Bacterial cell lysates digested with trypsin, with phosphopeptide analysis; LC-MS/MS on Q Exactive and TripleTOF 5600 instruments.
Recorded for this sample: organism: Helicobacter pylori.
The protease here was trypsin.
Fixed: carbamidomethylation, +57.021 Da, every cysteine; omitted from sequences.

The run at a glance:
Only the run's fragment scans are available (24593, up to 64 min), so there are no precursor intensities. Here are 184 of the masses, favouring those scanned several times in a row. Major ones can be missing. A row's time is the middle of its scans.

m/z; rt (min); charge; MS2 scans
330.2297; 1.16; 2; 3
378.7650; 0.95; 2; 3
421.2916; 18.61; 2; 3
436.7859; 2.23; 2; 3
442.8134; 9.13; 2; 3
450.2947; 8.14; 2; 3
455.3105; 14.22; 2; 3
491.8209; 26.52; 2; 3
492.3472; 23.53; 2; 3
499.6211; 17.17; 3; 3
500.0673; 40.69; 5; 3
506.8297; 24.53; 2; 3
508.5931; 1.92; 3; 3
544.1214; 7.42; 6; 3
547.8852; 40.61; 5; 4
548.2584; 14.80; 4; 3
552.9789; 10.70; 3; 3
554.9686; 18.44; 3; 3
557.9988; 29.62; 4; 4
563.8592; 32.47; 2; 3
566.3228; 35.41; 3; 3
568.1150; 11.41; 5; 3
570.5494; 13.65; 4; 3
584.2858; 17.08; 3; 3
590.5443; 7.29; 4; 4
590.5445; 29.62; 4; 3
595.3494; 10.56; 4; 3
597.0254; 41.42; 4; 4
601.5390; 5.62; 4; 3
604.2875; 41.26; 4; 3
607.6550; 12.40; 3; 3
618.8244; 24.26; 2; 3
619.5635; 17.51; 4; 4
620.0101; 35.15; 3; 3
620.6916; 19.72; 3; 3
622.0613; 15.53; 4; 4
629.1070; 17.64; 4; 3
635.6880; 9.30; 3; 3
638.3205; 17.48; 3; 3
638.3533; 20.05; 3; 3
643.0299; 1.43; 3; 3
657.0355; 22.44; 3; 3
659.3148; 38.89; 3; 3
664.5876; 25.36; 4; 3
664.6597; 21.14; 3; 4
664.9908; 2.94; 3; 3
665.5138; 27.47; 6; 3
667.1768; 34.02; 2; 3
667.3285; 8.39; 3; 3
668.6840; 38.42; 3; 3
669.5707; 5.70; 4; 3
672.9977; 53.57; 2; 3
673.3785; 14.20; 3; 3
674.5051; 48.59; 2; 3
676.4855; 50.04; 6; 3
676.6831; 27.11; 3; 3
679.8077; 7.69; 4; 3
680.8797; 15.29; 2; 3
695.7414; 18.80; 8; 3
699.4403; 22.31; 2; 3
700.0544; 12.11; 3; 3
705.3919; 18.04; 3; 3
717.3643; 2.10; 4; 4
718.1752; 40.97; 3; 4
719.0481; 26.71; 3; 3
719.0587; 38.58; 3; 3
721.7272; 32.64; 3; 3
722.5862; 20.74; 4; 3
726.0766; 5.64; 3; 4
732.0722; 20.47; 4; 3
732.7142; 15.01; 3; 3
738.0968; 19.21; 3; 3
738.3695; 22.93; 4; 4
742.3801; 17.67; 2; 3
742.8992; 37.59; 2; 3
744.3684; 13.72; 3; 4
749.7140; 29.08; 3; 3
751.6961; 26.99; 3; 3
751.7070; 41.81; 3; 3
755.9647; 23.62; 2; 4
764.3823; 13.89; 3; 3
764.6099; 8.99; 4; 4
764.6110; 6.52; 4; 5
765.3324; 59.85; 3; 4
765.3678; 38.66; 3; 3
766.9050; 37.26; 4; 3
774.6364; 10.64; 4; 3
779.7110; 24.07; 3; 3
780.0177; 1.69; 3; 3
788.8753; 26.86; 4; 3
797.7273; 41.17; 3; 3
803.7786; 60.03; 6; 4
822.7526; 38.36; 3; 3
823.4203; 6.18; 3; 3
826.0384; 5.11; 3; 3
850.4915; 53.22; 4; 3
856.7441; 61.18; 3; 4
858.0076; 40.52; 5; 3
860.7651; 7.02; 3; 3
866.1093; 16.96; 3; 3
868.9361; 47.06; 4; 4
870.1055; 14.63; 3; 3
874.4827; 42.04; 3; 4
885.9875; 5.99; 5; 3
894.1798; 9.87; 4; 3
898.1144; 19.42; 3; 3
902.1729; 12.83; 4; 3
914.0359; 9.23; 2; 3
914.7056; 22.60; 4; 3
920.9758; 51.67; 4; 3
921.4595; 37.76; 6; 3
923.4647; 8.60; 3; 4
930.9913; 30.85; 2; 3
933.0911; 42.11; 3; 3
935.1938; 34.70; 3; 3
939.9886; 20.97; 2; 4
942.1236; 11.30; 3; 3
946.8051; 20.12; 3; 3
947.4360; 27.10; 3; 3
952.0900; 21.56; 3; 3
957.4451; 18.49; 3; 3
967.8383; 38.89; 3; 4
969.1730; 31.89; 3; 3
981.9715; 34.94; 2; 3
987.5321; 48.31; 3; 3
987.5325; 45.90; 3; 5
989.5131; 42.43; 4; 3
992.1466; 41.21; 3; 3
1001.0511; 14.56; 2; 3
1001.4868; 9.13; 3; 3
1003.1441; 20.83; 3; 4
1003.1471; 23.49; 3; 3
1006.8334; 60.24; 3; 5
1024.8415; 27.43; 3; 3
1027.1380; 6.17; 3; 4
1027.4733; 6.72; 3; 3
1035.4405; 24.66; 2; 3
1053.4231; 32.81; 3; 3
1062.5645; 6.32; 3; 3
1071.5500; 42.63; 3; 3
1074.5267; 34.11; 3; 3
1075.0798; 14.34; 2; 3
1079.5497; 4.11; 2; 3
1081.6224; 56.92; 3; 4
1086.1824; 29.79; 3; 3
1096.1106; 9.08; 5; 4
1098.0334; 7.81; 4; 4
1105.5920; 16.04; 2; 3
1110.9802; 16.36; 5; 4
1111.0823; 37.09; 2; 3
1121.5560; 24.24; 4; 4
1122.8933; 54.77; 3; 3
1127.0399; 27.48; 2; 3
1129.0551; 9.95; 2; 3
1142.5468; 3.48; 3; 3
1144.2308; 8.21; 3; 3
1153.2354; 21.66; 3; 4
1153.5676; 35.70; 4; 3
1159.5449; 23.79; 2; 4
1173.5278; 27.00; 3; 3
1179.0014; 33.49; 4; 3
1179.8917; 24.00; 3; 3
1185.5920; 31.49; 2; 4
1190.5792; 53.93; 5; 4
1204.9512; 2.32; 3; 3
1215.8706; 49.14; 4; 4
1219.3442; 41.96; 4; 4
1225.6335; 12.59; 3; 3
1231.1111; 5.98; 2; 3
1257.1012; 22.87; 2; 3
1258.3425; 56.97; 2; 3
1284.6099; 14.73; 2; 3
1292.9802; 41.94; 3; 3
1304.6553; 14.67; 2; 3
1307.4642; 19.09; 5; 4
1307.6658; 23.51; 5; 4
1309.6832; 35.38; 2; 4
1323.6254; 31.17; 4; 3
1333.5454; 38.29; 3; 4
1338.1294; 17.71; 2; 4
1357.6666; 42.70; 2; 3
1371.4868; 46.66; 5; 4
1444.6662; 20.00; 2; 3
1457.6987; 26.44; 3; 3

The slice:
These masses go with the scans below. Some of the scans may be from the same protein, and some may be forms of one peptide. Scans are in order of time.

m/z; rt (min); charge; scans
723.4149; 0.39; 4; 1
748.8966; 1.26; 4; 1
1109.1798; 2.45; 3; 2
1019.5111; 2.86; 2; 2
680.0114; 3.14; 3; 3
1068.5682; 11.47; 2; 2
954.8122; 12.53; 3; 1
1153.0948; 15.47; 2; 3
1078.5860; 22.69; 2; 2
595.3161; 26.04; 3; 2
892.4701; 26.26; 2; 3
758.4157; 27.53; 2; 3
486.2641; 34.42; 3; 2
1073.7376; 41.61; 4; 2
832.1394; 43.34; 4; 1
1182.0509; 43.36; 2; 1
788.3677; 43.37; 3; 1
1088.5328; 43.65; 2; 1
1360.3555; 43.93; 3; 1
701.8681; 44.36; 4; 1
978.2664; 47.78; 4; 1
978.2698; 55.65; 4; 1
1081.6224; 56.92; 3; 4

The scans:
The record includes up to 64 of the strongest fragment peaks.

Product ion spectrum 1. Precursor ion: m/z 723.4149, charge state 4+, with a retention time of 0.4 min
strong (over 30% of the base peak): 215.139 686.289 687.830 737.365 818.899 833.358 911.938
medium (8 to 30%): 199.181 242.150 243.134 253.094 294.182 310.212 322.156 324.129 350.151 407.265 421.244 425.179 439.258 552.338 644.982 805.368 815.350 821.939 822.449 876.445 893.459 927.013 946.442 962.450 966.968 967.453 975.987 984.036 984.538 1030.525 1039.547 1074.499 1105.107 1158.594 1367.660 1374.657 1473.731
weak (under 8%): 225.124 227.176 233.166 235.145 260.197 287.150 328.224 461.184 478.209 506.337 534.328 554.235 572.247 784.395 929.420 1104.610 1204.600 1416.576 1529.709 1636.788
Likeliest peptide: ELLTIIIQNPLNIGHGHGPLNLWSIK
Match confidence: 0.60
Lower-ranked matches: none close
From: Hydroxymethylpyrimidine/phosphomethylpyrimidine kinase (thiD, O25515), if the peptide is right
Matched peaks: 215.139 a2, 225.124 b2-H2O, 243.134 b2, 260.197 y2, 328.224 a3, 439.258 b4-H2O, 552.338 b5-H2O, 821.939 y15^2, 927.013 y17^2, 984.036 y18^2, 984.538 y18^2+i, 1039.547 y19-NH3^2, 1104.610 y20^2, 1105.107 y20^2+i

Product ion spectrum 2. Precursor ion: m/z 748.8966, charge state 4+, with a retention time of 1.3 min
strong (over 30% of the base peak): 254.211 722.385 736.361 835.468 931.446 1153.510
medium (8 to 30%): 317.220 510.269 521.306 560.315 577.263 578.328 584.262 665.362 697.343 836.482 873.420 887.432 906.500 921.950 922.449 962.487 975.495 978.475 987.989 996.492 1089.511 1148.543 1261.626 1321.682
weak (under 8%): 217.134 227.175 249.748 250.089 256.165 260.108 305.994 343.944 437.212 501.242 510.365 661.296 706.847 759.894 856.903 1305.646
Likeliest peptide: IADFLSEKPNYHVMQSIIAIGSGGFLGK
Match confidence: 0.90
Lower-ranked matches: none close
From: Peptidoglycan glycosyltransferase MrdB (mrdB, P56098)
Matched peaks: 317.220 y3, 521.306 y5, 560.315 b5, 578.328 y6, 665.362 y7, 722.385 y8, 835.468 y9, 887.432 b15^2, 906.500 y10, 921.950 b16-H2O^2, 922.449 b16-NH3^2, 978.475 b17-H2O^2, 1261.626 b11-NH3

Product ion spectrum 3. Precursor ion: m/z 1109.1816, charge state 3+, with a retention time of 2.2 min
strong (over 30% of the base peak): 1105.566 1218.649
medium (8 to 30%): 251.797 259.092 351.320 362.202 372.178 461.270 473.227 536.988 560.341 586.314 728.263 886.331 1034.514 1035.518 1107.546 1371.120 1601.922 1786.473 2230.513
Likeliest peptide: TLEEIGLDWHTNDDMSSYIADEMVVVSQK
Match confidence: 0.90
Lower-ranked matches: none close
From: Acid--amine ligase YgiC (ygiC, A0AAD1G4H9)
Matched peaks: 259.092 internal-EE, 362.202 y3, 372.178 internal-LEE, 461.270 y4, 473.227 b4, 560.341 y5, 586.314 b5, 1034.514 y9, 1105.566 y10, 1218.649 y11

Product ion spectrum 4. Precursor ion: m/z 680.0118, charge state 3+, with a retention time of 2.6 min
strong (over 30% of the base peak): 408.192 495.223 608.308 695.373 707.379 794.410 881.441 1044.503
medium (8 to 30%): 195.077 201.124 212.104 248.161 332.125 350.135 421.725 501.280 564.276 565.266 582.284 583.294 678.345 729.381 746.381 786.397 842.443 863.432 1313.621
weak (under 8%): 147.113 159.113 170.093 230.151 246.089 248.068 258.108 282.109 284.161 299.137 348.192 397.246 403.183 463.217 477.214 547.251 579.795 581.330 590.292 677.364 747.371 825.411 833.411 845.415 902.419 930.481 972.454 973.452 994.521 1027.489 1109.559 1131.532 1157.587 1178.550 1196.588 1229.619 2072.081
Likeliest peptide: NPSPSVIFSDLSSVLSCTK
Match confidence: 0.99
Lower-ranked matches: none close
From: Protein hydE (HK440_04405, A0AAE7ASX4)
Matched peaks: 147.113 y1, 195.077 b2-NH3, 201.124 internal-LS, 212.104 b2, 230.151 y2-H2O, 248.068 internal-SC, 248.161 y2, 282.109 b3-NH3, 284.161 internal-PSV, 299.137 b3, 332.125 internal-FSD-H2O, 348.192 internal-IFS, 350.135 internal-FSD, 397.246 internal-PSVI, 403.183 internal-SDLS, 408.192 y3, 463.217 internal-IFSD, 477.214 y4-H2O, 495.223 y4, 564.276 b6-H2O, 565.266 b6-NH3, 581.330 internal-PSPSVI, 582.284 b6, 590.292 y5-H2O, 608.308 y5, 677.364 b7-H2O, 678.345 b7-NH3, 695.373 b7, 707.379 y6, 794.410 y7, 825.411 b8-NH3, 842.443 b8, 863.432 y8-H2O, 881.441 y8, 994.521 y9, 1044.503 b10, 1109.559 y10, 1157.587 b11, 1196.588 y11

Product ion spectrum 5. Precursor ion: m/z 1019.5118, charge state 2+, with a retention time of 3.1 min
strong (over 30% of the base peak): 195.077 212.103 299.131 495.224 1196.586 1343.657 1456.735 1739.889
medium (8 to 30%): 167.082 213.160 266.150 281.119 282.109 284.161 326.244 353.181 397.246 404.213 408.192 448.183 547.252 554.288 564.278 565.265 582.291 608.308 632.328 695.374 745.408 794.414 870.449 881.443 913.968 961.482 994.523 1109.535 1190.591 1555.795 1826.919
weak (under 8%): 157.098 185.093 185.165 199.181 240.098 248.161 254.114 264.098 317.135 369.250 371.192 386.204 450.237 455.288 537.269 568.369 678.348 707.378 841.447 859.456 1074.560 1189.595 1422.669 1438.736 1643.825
The same neutral mass as scan 4, in a different charge state and at about the same time. Shared peaks include scan 4's y3, y4, y5, y6, y7, y8, y9 and y11.
Likeliest peptide: NPSPSVIFSDLSSVLSCTK
Match confidence: 0.99
Lower-ranked matches: none close
From: Protein hydE (HK440_04405, A0AAE7ASX4)
Matched peaks: 157.098 internal-PS-CO, 167.082 internal-PS-H2O, 185.093 internal-PS, 185.165 internal-VI-CO, 195.077 b2-NH3, 212.103 b2, 213.160 internal-VI, 248.161 y2, 266.150 internal-PSV-H2O, 282.109 b3-NH3, 284.161 internal-PSV, 371.192 internal-SPSV, 397.246 internal-PSVI, 408.192 y3, 495.224 y4, 564.278 b6-H2O, 565.265 b6-NH3, 582.291 b6, 608.308 y5, 678.348 b7-NH3, 695.374 b7, 707.378 y6, 794.414 y7, 870.449 y16^2, 881.443 y8, 913.968 y17^2, 994.523 y9, 1196.586 y11, 1343.657 y12, 1438.736 y13-H2O, 1456.735 y13, 1555.795 y14, 1739.889 y16, 1826.919 y17

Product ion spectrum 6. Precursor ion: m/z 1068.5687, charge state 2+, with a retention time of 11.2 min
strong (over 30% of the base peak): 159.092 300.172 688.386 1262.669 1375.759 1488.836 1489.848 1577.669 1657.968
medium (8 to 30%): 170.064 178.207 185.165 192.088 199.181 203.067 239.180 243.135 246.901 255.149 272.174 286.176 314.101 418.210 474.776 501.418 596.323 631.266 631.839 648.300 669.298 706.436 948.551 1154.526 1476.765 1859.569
Likeliest peptide: LLHTQILENEALLWIENS
Match confidence: 0.90
Lower-ranked matches: none close
From: a variant or close relative of Bifunctional diaminohydroxyphosphoribosylaminopyrimidine deaminase/5-amino-6-(5-phosphoribosylamino)uracil reductase (F7209_02475, A0ABD6HHX0)
Matched peaks: 159.092 immonium W, 199.181 a2, 203.067 y2-NH3, 243.135 internal-LE, 272.174 internal-LW-CO, 300.172 internal-LW, 596.323 b10^2, 631.266 y5-NH3, 631.839 b11^2, 648.300 y5, 688.386 b12^2, 706.436 b6, 948.551 b8, 1262.669 b11, 1375.759 b12, 1488.836 b13, 1489.848 b13+i

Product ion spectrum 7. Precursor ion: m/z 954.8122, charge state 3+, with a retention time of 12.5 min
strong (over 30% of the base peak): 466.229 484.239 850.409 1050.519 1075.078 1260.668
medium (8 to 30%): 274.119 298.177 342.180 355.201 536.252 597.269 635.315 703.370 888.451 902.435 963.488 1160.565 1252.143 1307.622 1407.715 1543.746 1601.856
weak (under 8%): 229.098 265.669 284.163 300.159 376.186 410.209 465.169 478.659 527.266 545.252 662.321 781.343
Likeliest peptide: GFSVYFPNSVYPMLPLSLSQGACSLK
Match confidence: 0.60
Lower-ranked matches: none close
From: VacB/RNase II family 3'-5' exoribonuclease (HG562_06125, A0AAE7P5V4), if the peptide is right
Matched peaks: 274.119 b3-H2O, 298.177 internal-PLS, 410.209 internal-VYF, 536.252 b5-H2O, 635.315 y6, 850.409 y8, 963.488 y9, 1050.519 y10, 1260.668 y12, 1601.856 y15

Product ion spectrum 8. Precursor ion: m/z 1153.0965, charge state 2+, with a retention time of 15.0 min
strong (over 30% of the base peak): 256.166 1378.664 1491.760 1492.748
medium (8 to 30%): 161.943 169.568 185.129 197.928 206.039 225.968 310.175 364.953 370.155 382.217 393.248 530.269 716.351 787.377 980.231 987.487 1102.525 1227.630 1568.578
Likeliest peptide: ALALDSGSVLYLDSLAWGYYK
Match confidence: 0.99
Lower-ranked matches: none close
From: ATP-dependent nuclease subunit B (AA973_01355, A0A1A9H7M4)
Matched peaks: 185.129 b2, 256.166 b3, 310.175 y2, 530.269 y4, 716.351 y5, 787.377 y6, 987.487 y8, 1102.525 y9, 1378.664 y11, 1491.760 y12

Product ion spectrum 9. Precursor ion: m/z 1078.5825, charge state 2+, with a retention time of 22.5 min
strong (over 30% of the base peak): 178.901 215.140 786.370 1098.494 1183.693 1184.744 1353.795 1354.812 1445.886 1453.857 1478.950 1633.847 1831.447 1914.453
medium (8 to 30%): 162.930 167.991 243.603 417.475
Likeliest peptide: TVCGLGTNGLNKIFASFTKK
Match confidence: 0.60
Lower-ranked matches: none close
From: DUF262 domain-containing protein (BIZ48_05280, A0A1Q9J8V6), if the peptide is right
Matched peaks: 1183.693 y10, 1353.795 y12, 1633.847 b16

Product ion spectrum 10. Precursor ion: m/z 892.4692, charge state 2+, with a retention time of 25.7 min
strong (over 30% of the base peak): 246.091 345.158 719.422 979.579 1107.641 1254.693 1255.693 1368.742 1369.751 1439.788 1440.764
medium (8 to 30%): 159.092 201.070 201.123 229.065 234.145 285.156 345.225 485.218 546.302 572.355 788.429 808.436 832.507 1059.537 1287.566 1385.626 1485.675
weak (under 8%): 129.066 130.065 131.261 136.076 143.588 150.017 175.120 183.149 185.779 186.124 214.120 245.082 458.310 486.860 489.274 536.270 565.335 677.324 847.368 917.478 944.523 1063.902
Likeliest peptide: MNVANFQFLFNLGLR
Match confidence: 0.98
Lower-ranked matches: none close
From: SabA N-terminal extracellular adhesion domain-containing protein (BB451_04060, A0AB73QFC4)
Matched peaks: 175.120 y1, 186.124 internal-NV-CO, 214.120 internal-NV, 229.065 b2-NH3, 246.091 b2, 285.156 internal-NVA, 345.158 b3, 345.225 y3, 458.310 y4, 572.355 y5, 719.422 y6, 832.507 y7, 979.579 y8, 1107.641 y9, 1254.693 y10, 1255.693 y10+i, 1368.742 y11, 1369.751 y11+i, 1439.788 y12

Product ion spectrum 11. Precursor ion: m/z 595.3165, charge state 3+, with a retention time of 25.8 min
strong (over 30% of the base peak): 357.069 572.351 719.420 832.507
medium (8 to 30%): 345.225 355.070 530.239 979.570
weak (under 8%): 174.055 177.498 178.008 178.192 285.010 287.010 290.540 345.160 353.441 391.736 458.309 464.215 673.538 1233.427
Likeliest peptide: VNMANFQFLFNLGLR
Match confidence: 0.60
Lower-ranked matches: MNVANFQFLFNLGLR (0.40)
From: a variant or close relative of HopQ (hopQ, Q3KRW4), if the peptide is right
Matched peaks (best match): 345.160 b3, 345.225 y3, 458.309 y4, 530.239 b5, 572.351 y5, 719.420 y6, 832.507 y7, 979.570 y8

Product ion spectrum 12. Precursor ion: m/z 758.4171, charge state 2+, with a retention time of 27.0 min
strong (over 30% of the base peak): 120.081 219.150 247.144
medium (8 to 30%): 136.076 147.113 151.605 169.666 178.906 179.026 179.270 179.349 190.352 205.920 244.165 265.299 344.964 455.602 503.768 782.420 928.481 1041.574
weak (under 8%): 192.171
Likeliest peptide: VFLDLFVQYFPK
Match confidence: 0.90
Lower-ranked matches: none close
From: Protein hydE (HK440_04405, A0AAE7ASX4)
Matched peaks: 120.081 immonium F, 136.076 immonium Y, 147.113 y1, 219.150 a2, 244.165 y2, 247.144 b2, 928.481 y7, 1041.574 y8

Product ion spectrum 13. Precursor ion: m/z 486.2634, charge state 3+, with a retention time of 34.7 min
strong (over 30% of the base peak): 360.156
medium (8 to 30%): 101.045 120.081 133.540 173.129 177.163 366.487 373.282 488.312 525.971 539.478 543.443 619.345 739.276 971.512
Likeliest peptide: FETFISIMDILK
Match confidence: 0.90
Lower-ranked matches: none close
From: Biopolymer transport protein ExbD (exbD, A0A1Q2QV09)
Matched peaks: 120.081 immonium F, 360.156 b3-H2O, 373.282 y3, 488.312 y4, 619.345 y5

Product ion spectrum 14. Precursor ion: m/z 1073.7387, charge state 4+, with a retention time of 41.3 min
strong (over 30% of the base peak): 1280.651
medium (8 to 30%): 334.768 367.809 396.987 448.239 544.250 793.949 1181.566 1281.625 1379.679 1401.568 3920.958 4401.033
Likeliest peptide: VVFTYDCLDSFHDNEPHMGGYSNNIVVDENYVISVDK
Match confidence: 0.60
Lower-ranked matches: none close
From: Alcohol dehydrogenase (AM496_02885, A0ABD4B6E0), if the peptide is right
Matched peaks: 448.239 y4, 1181.566 y10, 1280.651 y11, 1379.679 y12

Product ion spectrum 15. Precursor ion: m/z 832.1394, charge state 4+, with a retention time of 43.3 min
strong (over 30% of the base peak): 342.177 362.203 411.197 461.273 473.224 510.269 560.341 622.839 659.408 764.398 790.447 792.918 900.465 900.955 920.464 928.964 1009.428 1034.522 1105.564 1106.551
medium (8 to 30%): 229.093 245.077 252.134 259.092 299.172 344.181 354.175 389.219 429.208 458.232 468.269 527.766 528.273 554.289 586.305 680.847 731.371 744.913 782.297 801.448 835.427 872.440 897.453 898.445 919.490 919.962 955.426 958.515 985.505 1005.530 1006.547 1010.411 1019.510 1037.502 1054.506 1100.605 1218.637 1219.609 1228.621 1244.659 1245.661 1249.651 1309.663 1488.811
The same neutral mass as scan 3, at another charge, but 41 min later. The peaks in common include scan 3's b4, b5, y3, y4, y5, y9, y10 and y11.
Likeliest peptide: TLEEIGLDWHTNDDMSSYIADEMVVVSQK
Match confidence: 0.90
Lower-ranked matches: none close
From: Acid--amine ligase YgiC (ygiC, A0AAD1G4H9)
Matched peaks: 344.181 b3, 362.203 y3, 461.273 y4, 473.224 b4, 560.341 y5, 586.305 b5, 659.408 y6, 790.447 y7, 919.490 y8, 1034.522 y9, 1105.564 y10, 1218.637 y11

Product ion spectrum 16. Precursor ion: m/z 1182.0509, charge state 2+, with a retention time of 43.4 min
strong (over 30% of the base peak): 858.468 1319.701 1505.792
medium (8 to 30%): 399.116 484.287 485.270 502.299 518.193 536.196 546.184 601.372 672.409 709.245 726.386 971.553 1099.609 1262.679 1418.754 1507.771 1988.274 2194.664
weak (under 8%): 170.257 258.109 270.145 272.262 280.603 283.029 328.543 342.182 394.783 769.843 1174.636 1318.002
Likeliest peptide: EDDGFYMSVGYQIGEAVQQVK
Match confidence: 0.99
Lower-ranked matches: none close
From: SabA N-terminal extracellular adhesion domain-containing protein (BB451_04060, A0AB73QFC4)
Matched peaks: 258.109 internal-GEA, 399.116 b4-H2O, 484.287 y4-H2O, 485.270 y4-NH3, 502.299 y4, 546.184 b5-H2O, 601.372 y5, 672.409 y6, 709.245 b6-H2O, 858.468 y8, 971.553 y9, 1099.609 y10, 1262.679 y11, 1319.701 y12, 1418.754 y13, 1505.792 y14

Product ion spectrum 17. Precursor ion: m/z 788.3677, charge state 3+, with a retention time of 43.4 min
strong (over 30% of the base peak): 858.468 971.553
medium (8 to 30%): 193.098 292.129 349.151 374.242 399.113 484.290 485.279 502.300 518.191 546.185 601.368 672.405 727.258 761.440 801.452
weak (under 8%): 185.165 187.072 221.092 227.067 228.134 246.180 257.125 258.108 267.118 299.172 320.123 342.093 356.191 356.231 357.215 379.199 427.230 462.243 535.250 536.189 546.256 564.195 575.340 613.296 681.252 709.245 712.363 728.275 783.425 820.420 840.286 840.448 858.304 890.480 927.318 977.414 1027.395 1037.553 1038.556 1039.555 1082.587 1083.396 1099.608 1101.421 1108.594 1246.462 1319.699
The same neutral mass as scan 16, at another charge and at about the same time. The peaks in common include scan 16's y4, y5, y6, y8, y9, y10 and y12.
Likeliest peptide: EDDGFYMSVGYQIGEAVQQVK
Match confidence: 0.99
Lower-ranked matches: none close
From: SabA N-terminal extracellular adhesion domain-containing protein (BB451_04060, A0AB73QFC4)
Matched peaks: 187.072 internal-GE, 193.098 internal-GY-CO, 221.092 internal-GY, 227.067 b2-H2O, 228.134 internal-VQ, 246.180 y2, 257.125 internal-QQ, 258.108 internal-GEA, 292.129 internal-YQ, 299.172 internal-QIG, 320.123 internal-DGF, 342.093 b3-H2O, 349.151 internal-GYQ, 356.191 internal-VQQ, 356.231 y3-H2O, 357.215 y3-NH3, 374.242 y3, 399.113 b4-H2O, 427.230 internal-AVQQ, 484.290 y4-H2O, 502.300 y4, 546.185 b5-H2O, 564.195 b5, 601.368 y5, 672.405 y6, 709.245 b6-H2O, 727.258 b6, 801.452 y7, 840.286 b7-H2O, 858.304 b7, 858.468 y8, 927.318 b8-H2O, 971.553 y9, 1082.587 y10-NH3, 1099.608 y10, 1101.421 b10, 1319.699 y12

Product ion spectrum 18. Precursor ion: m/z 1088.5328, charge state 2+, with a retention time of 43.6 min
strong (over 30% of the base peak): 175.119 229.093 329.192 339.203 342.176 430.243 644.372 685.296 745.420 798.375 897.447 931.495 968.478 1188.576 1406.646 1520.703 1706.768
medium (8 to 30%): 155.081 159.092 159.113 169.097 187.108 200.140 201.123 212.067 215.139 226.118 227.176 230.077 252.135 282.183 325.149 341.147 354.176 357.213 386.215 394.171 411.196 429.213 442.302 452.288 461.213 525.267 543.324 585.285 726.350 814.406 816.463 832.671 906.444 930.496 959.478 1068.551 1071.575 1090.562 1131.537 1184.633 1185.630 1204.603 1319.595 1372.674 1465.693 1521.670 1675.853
Likeliest peptide: SVLGLWNSMGYAVICGGYTK
Match confidence: 0.99
Lower-ranked matches: none close
From: HopQ (hopQ, Q3KRW4)
Matched peaks: 159.092 immonium W, 159.113 a2, 169.097 b2-H2O, 187.108 b2, 282.183 b3-H2O, 339.203 b4-H2O, 357.213 b4, 452.288 b5-H2O, 525.267 y5, 685.296 y6, 798.375 y7, 897.447 y8, 968.478 y9, 1131.537 y10, 1188.576 y11, 1319.595 y12, 1406.646 y13, 1520.703 y14, 1706.768 y15

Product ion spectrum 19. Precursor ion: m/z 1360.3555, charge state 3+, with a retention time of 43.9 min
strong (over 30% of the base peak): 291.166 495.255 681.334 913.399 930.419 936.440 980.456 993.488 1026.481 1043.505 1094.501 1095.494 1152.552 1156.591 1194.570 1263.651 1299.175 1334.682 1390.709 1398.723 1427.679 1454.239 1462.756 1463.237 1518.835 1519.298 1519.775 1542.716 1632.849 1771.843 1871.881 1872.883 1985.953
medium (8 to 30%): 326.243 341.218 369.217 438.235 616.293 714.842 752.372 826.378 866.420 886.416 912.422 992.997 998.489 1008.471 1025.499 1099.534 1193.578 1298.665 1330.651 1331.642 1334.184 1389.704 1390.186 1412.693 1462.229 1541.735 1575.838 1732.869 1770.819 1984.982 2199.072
Likeliest peptide: ISSVNDAENLLQQAATIINVLTTQNPHVNGGGGAWGFSGK
Match confidence: 0.99
Lower-ranked matches: none close
From: a variant or close relative of SabA N-terminal extracellular adhesion domain-containing protein (BB451_04060, A0AB73QFC4)
Matched peaks: 291.166 y3, 341.218 internal-NLL, 369.217 b4-H2O, 438.235 y4, 495.255 y5, 616.293 b6, 681.334 y6, 752.372 y7, 826.378 y17-H2O^2, 866.420 y9, 913.399 b9-NH3, 930.419 b9, 936.440 y19^2, 980.456 y11, 992.997 y20^2, 1025.499 b10-H2O, 1026.481 b10-NH3, 1043.505 b10, 1094.501 y12, 1099.534 y22^2, 1156.591 b11, 1193.578 y13, 1298.665 y26^2, 1299.175 y26^2+i, 1334.184 y27^2, 1334.682 y27^2+i, 1389.704 y28-NH3^2, 1412.693 b13, 1427.679 y15, 1462.229 y29^2, 1541.735 y16, 1770.819 y18, 1871.881 y19, 1872.883 y19+i, 1984.982 y20

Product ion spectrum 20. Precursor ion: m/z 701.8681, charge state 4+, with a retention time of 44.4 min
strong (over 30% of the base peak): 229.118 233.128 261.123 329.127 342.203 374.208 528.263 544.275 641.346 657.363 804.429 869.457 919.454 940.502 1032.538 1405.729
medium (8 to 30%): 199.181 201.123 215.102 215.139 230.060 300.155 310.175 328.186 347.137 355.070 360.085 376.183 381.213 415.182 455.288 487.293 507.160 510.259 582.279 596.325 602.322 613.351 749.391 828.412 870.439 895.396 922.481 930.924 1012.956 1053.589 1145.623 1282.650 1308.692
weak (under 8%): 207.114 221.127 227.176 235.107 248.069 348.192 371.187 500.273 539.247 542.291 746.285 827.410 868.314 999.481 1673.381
Likeliest peptide: LGEDIILDAICSVPYLIDFIYAYK
Match confidence: 0.99
Lower-ranked matches: none close
From: RNA polymerase sigma factor RpoD (rpoD, P55993)
Matched peaks: 199.181 internal-II-CO, 201.123 internal-DI-CO, 207.114 internal-YA-CO, 227.176 internal-II, 229.118 internal-DI, 230.060 internal-CS-H2O, 233.128 internal-PY-CO, 235.107 internal-YA, 248.069 internal-CS, 261.123 internal-PY, 300.155 b3, 310.175 y2, 329.127 internal-CSV-H2O, 342.203 internal-DII, 347.137 internal-CSV, 348.192 internal-IYA, 374.208 internal-PYL, 381.213 y3, 415.182 b4, 455.288 internal-DIIL, 487.293 internal-PYLI, 500.273 a5, 510.259 b5-H2O, 528.263 b5, 539.247 internal-DFIY, 544.275 y4, 602.322 internal-PYLID, 613.351 a6, 641.346 b6, 657.363 y5, 749.391 internal-PYLIDF, 804.429 y6, 869.457 b8, 919.454 y7, 922.481 b9-H2O, 940.502 b9, 1032.538 y8, 1053.589 b10, 1145.623 y9, 1282.650 b12-H2O, 1308.692 y10, 1405.729 y11

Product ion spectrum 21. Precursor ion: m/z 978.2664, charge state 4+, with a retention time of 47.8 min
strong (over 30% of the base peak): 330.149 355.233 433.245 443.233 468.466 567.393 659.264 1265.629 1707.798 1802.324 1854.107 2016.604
Likeliest peptide: unidentified

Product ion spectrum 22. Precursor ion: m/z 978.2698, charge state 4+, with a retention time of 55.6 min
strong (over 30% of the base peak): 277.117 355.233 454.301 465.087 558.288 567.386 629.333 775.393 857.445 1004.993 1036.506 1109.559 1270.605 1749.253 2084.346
Likeliest peptide: IIQVLGPVVDVEFESYLPAIFEALDINFEVNGTQK picked at isotope +3
Match confidence: 0.60
Lower-ranked matches: none close
From: ATP synthase subunit beta (atpD, Q9ZK81), if the peptide is right
Matched peaks: 277.117 internal-EF, 355.233 b3, 454.301 b4, 558.288 internal-PAIFE, 567.386 b5, 775.393 y7, 1036.506 y9

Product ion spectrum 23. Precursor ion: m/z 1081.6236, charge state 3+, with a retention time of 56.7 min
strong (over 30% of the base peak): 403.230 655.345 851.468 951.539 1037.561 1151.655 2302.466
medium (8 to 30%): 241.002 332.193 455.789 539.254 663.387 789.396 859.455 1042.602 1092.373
Likeliest peptide: GDGLNVVPFIDIMLVLLAIVLSVSTFIAQGK
Match confidence: 0.60
Lower-ranked matches: none close
From: Biopolymer transport protein ExbD (exbD, A0A1Q2QV09), if the peptide is right
Matched peaks: 332.193 y3, 403.230 y4, 539.254 b6-NH3, 655.345 b7, 663.387 y6, 851.468 y8, 1037.561 y10

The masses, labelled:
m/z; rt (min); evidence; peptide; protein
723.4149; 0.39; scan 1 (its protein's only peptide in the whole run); ELLTIIIQNPLNIGHGHGPLNLWSIK (uncertain); thiD, if the peptide is right (rests on one peptide)
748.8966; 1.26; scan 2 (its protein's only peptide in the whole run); IADFLSEKPNYHVMQSIIAIGSGGFLGK; mrdB (rests on one peptide)
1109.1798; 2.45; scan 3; TLEEIGLDWHTNDDMSSYIADEMVVVSQK; ygiC
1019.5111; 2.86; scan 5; NPSPSVIFSDLSSVLSCTK; Protein hydE (A0AAE7ASX4)
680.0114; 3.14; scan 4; NPSPSVIFSDLSSVLSCTK; Protein hydE (A0AAE7ASX4)
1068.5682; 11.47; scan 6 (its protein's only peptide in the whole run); LLHTQILENEALLWIENS; a variant or close relative of Bifunctional diaminohydroxyphosphoribosylaminopyrimidine deaminase/5-amino-6-(5-phosphoribosylamino)uracil reductase (A0ABD6HHX0) (rests on one peptide)
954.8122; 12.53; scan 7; GFSVYFPNSVYPMLPLSLSQGACSLK (uncertain); VacB/RNase II family 3'-5' exoribonuclease (A0AAE7P5V4), if the peptide is right
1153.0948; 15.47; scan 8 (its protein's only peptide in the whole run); ALALDSGSVLYLDSLAWGYYK; ATP-dependent nuclease subunit B (A0A1A9H7M4) (rests on one peptide)
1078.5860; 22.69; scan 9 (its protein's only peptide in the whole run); TVCGLGTNGLNKIFASFTKK (uncertain); DUF262 domain-containing protein (A0A1Q9J8V6), if the peptide is right (rests on one peptide)
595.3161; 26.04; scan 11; VNMANFQFLFNLGLR (uncertain); a variant or close relative of hopQ, if the peptide is right
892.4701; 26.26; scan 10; MNVANFQFLFNLGLR; SabA N-terminal extracellular adhesion domain-containing protein (A0AB73QFC4)
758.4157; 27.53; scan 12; VFLDLFVQYFPK; Protein hydE (A0AAE7ASX4)
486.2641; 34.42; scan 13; FETFISIMDILK; exbD
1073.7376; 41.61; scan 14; VVFTYDCLDSFHDNEPHMGGYSNNIVVDENYVISVDK (uncertain); Alcohol dehydrogenase (A0ABD4B6E0), if the peptide is right
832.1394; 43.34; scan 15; TLEEIGLDWHTNDDMSSYIADEMVVVSQK; ygiC
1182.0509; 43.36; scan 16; EDDGFYMSVGYQIGEAVQQVK; SabA N-terminal extracellular adhesion domain-containing protein (A0AB73QFC4)
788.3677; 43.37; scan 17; EDDGFYMSVGYQIGEAVQQVK; SabA N-terminal extracellular adhesion domain-containing protein (A0AB73QFC4)
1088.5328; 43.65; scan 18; SVLGLWNSMGYAVICGGYTK; hopQ
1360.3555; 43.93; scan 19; ISSVNDAENLLQQAATIINVLTTQNPHVNGGGGAWGFSGK; a variant or close relative of SabA N-terminal extracellular adhesion domain-containing protein (A0AB73QFC4)
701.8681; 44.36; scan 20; LGEDIILDAICSVPYLIDFIYAYK; rpoD
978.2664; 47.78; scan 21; no label; -
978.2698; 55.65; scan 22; IIQVLGPVVDVEFESYLPAIFEALDINFEVNGTQK picked at isotope +3 (uncertain); atpD, if the peptide is right
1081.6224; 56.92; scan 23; GDGLNVVPFIDIMLVLLAIVLSVSTFIAQGK (uncertain); exbD, if the peptide is right

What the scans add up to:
- Scans 4, 5 and 12: 2 peptides of Protein hydE (HK440_04405, A0AAE7ASX4). These scans cover residues 169-187 and 488-499 of its 512 residues.
- Scans 10, 16, 17 and 19: 3 peptides of SabA N-terminal extracellular adhesion domain-containing protein (BB451_04060, A0AB73QFC4) or of its close relatives.